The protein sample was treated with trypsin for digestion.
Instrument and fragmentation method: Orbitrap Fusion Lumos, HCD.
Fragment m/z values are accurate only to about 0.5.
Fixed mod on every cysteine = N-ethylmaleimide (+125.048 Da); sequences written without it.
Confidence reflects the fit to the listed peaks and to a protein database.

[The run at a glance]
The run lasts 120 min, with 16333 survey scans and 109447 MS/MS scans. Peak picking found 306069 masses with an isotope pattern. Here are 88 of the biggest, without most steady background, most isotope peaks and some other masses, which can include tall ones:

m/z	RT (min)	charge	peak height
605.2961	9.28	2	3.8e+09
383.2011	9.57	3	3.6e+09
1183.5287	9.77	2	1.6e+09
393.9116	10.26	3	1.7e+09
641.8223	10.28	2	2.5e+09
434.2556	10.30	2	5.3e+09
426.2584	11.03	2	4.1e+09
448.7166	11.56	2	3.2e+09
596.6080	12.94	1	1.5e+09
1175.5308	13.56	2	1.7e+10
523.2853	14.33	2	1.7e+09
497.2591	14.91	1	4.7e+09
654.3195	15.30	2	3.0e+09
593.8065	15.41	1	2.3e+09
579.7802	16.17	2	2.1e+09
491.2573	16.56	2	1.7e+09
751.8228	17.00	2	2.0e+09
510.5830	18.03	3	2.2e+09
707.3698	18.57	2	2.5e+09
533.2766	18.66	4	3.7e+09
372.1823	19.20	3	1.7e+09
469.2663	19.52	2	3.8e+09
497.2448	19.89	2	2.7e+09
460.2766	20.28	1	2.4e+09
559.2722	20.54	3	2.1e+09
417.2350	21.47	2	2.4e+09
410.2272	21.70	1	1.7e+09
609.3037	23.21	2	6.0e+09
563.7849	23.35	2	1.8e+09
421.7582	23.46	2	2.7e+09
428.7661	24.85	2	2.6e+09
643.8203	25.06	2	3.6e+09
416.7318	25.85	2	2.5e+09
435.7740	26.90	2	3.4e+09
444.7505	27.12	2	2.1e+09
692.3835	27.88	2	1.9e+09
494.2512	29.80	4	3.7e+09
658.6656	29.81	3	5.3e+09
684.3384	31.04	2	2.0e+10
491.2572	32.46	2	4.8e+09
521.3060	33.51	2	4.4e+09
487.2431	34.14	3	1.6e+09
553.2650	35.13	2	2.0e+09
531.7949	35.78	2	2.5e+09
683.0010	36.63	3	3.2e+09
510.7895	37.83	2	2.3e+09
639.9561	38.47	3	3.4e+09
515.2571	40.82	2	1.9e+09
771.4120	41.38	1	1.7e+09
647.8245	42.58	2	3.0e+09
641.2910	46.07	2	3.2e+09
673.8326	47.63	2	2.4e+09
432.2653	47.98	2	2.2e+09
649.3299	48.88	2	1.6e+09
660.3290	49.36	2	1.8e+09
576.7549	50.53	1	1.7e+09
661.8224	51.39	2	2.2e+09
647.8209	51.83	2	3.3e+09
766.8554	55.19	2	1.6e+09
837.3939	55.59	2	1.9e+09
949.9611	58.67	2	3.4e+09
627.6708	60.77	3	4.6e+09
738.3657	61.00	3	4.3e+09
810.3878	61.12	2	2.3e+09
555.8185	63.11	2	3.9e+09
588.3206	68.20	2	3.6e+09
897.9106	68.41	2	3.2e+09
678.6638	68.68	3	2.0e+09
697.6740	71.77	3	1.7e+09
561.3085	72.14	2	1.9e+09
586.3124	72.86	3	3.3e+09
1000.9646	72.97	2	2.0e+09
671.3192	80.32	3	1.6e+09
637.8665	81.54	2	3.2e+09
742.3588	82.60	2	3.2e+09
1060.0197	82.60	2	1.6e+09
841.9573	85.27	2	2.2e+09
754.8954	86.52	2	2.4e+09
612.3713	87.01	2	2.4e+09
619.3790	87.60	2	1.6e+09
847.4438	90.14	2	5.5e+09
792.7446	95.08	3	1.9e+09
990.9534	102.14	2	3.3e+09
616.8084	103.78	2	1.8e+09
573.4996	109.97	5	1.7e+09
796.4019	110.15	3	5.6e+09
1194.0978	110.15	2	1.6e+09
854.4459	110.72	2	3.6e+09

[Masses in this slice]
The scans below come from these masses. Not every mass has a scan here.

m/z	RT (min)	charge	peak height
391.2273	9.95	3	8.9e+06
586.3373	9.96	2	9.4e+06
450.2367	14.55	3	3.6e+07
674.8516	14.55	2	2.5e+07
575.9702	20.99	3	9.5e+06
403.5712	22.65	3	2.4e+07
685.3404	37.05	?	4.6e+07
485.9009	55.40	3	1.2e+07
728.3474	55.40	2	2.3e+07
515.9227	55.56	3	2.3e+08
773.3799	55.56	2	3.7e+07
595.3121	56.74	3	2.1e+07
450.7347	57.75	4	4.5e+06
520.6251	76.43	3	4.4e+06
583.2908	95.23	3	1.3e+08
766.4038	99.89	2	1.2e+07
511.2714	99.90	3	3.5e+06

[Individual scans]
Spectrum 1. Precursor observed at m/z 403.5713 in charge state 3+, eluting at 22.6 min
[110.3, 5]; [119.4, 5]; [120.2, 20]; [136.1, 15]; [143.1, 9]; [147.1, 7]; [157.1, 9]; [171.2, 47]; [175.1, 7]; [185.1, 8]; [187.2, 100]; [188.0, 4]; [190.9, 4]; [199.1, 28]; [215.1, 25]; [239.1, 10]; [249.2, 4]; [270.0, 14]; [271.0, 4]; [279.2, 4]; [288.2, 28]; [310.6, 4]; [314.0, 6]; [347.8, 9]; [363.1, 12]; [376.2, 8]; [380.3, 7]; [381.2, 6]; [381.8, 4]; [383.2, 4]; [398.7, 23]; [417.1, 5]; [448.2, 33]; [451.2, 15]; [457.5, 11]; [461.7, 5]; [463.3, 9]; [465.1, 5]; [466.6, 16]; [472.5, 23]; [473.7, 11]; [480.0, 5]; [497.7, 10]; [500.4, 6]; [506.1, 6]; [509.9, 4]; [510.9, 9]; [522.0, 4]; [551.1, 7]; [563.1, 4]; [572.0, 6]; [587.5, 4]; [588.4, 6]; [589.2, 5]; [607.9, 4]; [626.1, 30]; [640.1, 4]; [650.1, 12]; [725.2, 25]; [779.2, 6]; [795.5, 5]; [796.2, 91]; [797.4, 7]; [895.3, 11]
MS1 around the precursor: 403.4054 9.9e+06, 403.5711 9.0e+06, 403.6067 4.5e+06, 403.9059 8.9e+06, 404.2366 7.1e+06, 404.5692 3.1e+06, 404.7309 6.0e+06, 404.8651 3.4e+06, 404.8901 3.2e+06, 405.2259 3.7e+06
ID: TIVVAVENHVK [0.99]
Assigned peaks: 147.1 [y1], 383.2 [y3], 626.1 [y5], 725.2 [y6], 363.1 [y6++], 796.2 [y7], 398.7 [y7++], 895.3 [y8], 448.2 [y8++], 497.7 [y9++], 215.1 [b2], 314.0 [b3], 347.8 [b7-H2O++], 187.2 [a2], 473.7 [b9-NH3++ or b9-H2O++], 797.4 [y7 isotope]

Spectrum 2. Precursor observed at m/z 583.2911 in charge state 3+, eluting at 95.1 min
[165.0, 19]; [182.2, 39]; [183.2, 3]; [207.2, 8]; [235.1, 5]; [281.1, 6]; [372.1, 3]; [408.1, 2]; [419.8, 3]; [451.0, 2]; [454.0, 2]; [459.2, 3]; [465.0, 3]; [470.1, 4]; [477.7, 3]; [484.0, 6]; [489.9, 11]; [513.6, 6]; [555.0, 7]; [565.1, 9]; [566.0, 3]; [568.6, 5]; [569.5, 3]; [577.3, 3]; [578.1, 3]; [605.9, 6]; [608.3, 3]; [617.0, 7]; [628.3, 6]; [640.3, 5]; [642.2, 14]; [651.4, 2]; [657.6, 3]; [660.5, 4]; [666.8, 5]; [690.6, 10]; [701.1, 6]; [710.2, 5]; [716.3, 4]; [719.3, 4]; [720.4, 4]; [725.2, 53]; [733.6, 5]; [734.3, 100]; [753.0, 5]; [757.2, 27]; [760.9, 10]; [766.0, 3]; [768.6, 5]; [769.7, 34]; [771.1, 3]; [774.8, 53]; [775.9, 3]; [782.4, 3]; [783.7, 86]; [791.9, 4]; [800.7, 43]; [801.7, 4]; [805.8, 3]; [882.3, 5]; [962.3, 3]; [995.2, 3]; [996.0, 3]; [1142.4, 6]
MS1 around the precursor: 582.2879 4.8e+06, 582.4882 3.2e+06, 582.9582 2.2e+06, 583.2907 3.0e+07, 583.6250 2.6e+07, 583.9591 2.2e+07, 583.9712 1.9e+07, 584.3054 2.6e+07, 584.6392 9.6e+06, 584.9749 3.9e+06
ID: FSSFHFLNRFPSVY [0.99]
Assigned peaks: 182.2 [y1], 281.1 [y2], 640.3 [y10++], 757.2 [y12++], 800.7 [y13++], 235.1 [b2], 642.2 [b10++], 690.6 [b11++], 734.3 [b12++], 783.7 [b13++], 165.0 [y1-NH3], 774.8 [b13-H2O++], 207.2 [a2], 725.2 [b12-H2O++ or a6]

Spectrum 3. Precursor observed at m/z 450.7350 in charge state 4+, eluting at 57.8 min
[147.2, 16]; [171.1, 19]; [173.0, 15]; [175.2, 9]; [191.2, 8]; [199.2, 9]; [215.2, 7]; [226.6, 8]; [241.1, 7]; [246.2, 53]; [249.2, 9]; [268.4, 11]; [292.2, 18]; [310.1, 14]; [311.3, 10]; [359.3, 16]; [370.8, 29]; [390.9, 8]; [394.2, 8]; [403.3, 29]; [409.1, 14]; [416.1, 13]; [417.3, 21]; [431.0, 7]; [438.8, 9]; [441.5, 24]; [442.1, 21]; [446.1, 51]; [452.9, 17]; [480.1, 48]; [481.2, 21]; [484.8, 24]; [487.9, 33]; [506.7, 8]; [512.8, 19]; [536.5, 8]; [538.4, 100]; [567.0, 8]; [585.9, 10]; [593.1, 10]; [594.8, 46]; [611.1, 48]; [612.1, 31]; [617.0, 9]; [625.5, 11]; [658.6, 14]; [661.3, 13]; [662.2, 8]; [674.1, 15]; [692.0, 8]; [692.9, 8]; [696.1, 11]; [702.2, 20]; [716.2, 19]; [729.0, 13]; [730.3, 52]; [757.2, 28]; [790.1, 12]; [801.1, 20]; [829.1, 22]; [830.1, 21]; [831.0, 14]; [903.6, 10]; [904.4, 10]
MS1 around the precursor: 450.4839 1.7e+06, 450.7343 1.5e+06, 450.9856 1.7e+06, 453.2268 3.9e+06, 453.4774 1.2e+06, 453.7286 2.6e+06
ID: TAHVAMLTALEHYDVK at M+1 [0.99]
Assigned peaks: 147.2 [y1], 246.2 [y2], 661.3 [y5], 790.1 [y6], 487.9 [y8++], 538.4 [y9++], 359.3 [y9+++], 594.8 [y10++], 696.1 [y12++], 173.0 [b2], 310.1 [b3], 409.1 [b4], 480.1 [b5], 611.1 [b6], 446.1 [precursor-H2O++++], 481.2 [b5 isotope]

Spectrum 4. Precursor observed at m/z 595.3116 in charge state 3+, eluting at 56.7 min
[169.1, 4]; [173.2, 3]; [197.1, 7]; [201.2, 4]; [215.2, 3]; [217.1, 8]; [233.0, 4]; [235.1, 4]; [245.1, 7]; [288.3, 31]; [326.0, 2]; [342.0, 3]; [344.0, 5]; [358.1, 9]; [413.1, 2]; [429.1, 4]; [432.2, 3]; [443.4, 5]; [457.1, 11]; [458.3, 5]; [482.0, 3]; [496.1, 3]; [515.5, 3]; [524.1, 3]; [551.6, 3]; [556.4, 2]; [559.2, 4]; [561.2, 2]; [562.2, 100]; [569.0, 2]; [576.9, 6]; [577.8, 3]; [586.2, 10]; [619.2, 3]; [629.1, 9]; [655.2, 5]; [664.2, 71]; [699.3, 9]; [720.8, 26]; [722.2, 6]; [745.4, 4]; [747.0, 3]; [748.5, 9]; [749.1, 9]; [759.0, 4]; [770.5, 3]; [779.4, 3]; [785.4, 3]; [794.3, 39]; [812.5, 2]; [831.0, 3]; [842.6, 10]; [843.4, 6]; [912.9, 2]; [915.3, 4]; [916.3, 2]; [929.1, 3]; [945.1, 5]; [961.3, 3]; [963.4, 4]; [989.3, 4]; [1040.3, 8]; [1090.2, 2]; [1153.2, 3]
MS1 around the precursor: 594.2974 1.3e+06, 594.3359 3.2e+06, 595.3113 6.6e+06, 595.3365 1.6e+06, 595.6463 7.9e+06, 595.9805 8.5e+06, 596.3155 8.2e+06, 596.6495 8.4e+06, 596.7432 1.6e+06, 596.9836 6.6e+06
ID: VPFLPAEDGTKPEDIR [0.99]
Assigned peaks: 288.3 [y2], 629.1 [y5], 915.3 [y8], 664.2 [y12++], 720.8 [y13++], 794.3 [y14++], 842.6 [y15++], 562.2 [y15+++], 197.1 [b2], 344.0 [b3], 457.1 [b4], 749.1 [b14++], 326.0 [b3-H2O], 169.1 [a2], 916.3 [y8 isotope]

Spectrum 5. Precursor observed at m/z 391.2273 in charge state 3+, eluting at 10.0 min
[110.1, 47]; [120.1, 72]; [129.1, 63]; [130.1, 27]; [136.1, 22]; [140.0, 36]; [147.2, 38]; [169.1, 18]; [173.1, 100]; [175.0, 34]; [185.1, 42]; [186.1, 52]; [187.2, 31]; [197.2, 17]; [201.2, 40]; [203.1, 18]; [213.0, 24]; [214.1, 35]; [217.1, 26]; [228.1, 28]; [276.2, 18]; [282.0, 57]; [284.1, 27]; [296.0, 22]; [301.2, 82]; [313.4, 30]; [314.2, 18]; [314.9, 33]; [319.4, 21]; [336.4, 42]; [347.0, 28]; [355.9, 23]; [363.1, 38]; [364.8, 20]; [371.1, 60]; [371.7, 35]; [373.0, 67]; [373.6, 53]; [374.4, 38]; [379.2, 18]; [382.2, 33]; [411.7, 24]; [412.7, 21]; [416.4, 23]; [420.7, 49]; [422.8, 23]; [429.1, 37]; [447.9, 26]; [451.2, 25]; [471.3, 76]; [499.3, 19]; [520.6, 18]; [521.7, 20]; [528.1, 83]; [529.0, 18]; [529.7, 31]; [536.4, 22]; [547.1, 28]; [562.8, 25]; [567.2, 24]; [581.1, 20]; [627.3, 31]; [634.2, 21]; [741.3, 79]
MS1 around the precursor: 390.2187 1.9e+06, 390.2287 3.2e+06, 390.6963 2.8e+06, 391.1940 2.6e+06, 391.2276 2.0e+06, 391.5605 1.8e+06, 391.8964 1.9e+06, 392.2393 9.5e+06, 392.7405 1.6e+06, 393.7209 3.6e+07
ID: ETTVNVVKPGK [0.99]
Assigned peaks: 147.2 [y1], 301.2 [y3], 429.1 [y4], 528.1 [y5], 627.3 [y6], 741.3 [y7], 371.1 [y7++], 420.7 [y8++], 471.3 [y9++], 521.7 [y10++], 529.0 [y5 isotope]

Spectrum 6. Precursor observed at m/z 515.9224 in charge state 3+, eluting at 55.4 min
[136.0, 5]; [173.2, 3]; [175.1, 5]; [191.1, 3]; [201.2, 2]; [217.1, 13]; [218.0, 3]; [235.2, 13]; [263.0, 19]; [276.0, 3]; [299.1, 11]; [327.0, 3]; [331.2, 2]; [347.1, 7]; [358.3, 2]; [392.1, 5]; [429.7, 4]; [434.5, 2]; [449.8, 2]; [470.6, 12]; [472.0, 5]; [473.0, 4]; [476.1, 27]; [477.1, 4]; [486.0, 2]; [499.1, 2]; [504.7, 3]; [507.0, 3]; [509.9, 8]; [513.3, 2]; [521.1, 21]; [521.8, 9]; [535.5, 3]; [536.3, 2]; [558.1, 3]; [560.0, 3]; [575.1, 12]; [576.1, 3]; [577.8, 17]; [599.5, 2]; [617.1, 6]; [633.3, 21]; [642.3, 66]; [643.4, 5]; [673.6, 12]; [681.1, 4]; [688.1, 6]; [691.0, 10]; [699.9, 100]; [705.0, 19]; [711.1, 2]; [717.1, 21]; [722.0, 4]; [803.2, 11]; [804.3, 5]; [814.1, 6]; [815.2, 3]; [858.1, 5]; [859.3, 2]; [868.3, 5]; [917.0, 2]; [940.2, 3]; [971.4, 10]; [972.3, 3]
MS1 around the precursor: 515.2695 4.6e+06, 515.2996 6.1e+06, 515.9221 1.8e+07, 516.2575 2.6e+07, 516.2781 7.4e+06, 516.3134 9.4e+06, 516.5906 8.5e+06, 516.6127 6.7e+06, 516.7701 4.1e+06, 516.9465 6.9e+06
ID: FDELTHDLVEATR [0.99]
Assigned peaks: 175.1 [y1], 276.0 [y2], 347.1 [y3], 476.1 [y4], 575.1 [y5], 688.1 [y6], 803.2 [y7], 470.6 [y8++], 521.1 [y9++], 577.8 [y10++], 642.3 [y11++], 699.9 [y12++], 263.0 [b2], 392.1 [b3], 858.1 [b7], 429.7 [b7++], 971.4 [b8], 486.0 [b8++], 633.3 [y11-H2O++], 691.0 [y12-H2O++], 235.2 [a2], 477.1 [y4 isotope], 576.1 [y5 isotope], 804.3 [y7 isotope], 972.3 [b8 isotope]

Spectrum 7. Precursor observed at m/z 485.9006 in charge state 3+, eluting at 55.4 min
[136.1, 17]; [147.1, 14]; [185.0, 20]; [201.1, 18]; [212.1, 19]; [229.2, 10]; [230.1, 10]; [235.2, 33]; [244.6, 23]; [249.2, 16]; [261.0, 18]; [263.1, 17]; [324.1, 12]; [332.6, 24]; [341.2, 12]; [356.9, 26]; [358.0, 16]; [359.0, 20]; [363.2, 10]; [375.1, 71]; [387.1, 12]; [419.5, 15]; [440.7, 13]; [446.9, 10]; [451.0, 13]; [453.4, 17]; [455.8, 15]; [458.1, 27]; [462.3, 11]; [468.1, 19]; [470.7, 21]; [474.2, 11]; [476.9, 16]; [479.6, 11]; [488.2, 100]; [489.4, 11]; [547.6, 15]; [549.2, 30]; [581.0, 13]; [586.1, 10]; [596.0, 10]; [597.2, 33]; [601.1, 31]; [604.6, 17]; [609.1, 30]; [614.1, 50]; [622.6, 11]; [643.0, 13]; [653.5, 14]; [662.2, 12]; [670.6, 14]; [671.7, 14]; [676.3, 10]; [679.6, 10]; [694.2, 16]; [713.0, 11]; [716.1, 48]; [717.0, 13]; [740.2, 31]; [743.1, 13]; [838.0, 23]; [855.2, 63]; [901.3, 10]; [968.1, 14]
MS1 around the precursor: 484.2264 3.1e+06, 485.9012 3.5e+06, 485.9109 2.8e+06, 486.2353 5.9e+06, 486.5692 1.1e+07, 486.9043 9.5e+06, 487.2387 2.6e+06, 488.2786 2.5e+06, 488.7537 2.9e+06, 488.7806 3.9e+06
ID: DNEHLMDLLNNK [0.99]
Assigned peaks: 147.1 [y1], 261.0 [y2], 375.1 [y3], 488.2 [y4], 244.6 [y4++], 601.1 [y5], 716.1 [y6], 549.2 [y9++], 614.1 [y10++], 359.0 [b3], 609.1 [b5], 740.2 [b6], 855.2 [b7], 468.1 [a4], 717.0 [y6 isotope]

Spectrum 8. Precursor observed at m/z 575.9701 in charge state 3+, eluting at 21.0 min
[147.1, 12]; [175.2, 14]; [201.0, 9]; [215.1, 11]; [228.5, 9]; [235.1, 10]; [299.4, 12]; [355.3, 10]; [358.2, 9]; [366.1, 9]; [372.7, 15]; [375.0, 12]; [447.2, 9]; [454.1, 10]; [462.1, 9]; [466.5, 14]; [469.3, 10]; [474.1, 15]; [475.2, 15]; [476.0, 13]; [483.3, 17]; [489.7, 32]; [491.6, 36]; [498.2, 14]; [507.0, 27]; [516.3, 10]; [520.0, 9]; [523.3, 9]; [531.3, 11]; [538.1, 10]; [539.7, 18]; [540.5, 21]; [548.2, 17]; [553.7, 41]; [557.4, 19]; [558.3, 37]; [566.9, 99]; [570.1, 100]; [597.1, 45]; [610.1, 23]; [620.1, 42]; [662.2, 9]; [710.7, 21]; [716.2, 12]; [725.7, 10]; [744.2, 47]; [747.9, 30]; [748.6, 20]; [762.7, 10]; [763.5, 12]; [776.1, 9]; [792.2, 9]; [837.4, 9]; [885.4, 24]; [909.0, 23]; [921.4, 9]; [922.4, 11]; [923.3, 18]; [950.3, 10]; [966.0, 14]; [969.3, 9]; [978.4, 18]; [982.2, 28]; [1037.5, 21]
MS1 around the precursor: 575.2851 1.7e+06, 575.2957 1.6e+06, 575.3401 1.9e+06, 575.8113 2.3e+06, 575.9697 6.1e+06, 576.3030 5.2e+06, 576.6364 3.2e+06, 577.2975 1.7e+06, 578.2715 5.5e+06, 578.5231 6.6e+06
ID: RVVNQFPHQLSGGMR [0.99]
Assigned peaks: 507.0 [y5], 620.1 [y6], 885.4 [y8], 982.2 [y9], 491.6 [y9++], 469.3 [b4], 235.1 [b4++], 597.1 [b5], 744.2 [b6], 372.7 [b6++], 978.4 [b8], 489.7 [b8++], 553.7 [b9++], 610.1 [b10++], 710.7 [b13++], 570.1 [precursor-H2O+++]

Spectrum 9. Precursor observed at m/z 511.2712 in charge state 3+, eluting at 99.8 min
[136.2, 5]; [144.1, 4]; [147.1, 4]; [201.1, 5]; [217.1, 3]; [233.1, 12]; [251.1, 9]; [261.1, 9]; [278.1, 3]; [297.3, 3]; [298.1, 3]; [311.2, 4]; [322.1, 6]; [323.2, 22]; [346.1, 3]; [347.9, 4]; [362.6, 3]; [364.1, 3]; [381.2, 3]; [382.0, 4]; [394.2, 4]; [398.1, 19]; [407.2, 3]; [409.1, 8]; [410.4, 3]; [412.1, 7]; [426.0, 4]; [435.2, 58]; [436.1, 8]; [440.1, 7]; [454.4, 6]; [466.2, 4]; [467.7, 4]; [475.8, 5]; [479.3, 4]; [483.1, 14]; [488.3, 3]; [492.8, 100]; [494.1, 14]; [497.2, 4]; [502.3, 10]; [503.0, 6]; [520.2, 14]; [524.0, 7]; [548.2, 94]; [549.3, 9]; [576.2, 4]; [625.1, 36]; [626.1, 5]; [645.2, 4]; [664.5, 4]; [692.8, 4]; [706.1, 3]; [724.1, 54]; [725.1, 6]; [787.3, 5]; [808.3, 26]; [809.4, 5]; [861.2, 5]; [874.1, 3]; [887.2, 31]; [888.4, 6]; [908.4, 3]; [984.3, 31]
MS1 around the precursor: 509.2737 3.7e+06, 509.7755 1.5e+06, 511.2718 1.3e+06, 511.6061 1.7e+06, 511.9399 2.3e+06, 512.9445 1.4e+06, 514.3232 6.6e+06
ID: HLALLPYVTDMMK [0.99]
Assigned peaks: 147.1 [y1], 278.1 [y2], 409.1 [y3], 524.0 [y4], 625.1 [y5], 724.1 [y6], 362.6 [y6++], 887.2 [y7], 984.3 [y8], 492.8 [y8++], 251.1 [b2], 322.1 [b3], 435.2 [b4], 548.2 [b5], 645.2 [b6], 323.2 [b6++], 808.3 [b7], 454.4 [b8++], 261.1 [y2-NH3], 233.1 [b2-H2O], 520.2 [a5], 436.1 [b4 isotope], 626.1 [y5 isotope], 725.1 [y6 isotope], 809.4 [b7 isotope]

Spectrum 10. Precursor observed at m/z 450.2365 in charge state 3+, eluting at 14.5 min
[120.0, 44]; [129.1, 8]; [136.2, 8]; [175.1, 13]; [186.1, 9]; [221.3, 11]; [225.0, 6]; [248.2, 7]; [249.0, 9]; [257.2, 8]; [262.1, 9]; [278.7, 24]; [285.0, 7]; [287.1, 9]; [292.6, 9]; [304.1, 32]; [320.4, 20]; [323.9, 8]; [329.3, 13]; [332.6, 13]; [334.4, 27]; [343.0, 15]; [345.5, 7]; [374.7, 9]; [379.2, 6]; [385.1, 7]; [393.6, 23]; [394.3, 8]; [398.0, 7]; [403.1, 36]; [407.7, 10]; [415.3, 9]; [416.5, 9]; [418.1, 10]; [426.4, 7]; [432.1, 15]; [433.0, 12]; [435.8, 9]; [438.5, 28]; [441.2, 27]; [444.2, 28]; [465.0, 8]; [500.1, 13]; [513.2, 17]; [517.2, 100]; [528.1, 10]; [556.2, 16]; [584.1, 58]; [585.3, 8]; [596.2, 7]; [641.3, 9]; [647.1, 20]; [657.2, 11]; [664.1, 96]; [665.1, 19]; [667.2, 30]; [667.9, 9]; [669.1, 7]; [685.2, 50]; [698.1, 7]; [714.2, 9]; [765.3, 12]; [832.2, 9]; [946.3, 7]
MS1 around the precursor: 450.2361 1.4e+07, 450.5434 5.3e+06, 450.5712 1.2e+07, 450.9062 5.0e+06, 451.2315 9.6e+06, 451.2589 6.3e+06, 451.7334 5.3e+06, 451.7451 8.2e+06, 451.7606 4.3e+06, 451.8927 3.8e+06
ID: IRENATFNVER [0.99]
Assigned peaks: 175.1 [y1], 304.1 [y2], 403.1 [y3], 517.2 [y4], 664.1 [y5], 332.6 [y5++], 765.3 [y6], 513.2 [b4], 257.2 [b4++], 584.1 [b5], 292.6 [b5++], 685.2 [b6], 343.0 [b6++], 832.2 [b7], 416.5 [b7++], 946.3 [b8], 287.1 [y2-NH3], 385.1 [y3-H2O], 500.1 [y4-NH3], 667.2 [b6-H2O], 407.7 [b7-H2O++], 444.2 [precursor-H2O+++], 120.0 [imm. F], 585.3 [b5 isotope], 665.1 [y5 isotope]

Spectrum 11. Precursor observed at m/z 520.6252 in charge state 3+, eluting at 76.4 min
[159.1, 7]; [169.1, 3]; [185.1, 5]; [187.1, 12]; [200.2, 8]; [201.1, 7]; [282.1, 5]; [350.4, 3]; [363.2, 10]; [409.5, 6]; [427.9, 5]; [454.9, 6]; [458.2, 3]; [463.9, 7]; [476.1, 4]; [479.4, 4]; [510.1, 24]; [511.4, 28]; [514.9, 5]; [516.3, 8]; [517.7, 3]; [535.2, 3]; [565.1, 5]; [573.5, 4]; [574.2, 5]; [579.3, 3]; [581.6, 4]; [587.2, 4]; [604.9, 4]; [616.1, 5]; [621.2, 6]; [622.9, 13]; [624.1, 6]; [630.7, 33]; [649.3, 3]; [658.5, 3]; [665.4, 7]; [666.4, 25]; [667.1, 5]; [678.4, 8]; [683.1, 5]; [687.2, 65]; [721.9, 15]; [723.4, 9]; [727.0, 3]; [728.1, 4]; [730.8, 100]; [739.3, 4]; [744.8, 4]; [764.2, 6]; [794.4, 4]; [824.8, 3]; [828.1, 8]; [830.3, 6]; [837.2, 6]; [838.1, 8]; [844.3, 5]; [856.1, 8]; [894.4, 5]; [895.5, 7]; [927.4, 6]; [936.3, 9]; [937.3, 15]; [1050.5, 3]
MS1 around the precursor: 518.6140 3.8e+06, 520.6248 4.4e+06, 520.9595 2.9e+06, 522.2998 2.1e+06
ID: VSILDHTAVIFTSR at M+1 [0.99]
Assigned peaks: 363.2 [y3], 510.1 [y4], 894.4 [y8], 630.7 [y11++], 687.2 [y12++], 730.8 [y13++], 187.1 [b2], 665.4 [b6], 936.3 [b9], 649.3 [b12++], 169.1 [b2-H2O], 282.1 [b3-H2O], 159.1 [a2], 721.9 [y13-NH3++ or y13-H2O++]

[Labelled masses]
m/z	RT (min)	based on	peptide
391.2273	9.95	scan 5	ETTVNVVKPGK
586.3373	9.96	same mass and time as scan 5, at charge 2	ETTVNVVKPGK
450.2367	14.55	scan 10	IRENATFNVER
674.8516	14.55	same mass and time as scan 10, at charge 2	IRENATFNVER
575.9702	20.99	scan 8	RVVNQFPHQLSGGMR
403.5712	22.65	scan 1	TIVVAVENHVK
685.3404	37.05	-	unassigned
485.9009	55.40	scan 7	DNEHLMDLLNNK
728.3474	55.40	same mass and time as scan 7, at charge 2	DNEHLMDLLNNK
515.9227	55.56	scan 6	FDELTHDLVEATR
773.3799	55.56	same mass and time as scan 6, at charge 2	FDELTHDLVEATR
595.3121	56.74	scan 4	VPFLPAEDGTKPEDIR
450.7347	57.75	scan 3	TAHVAMLTALEHYDVK at M+1
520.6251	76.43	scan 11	VSILDHTAVIFTSR at M+1
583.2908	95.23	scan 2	FSSFHFLNRFPSVY
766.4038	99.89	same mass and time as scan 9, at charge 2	HLALLPYVTDMMK
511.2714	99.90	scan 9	HLALLPYVTDMMK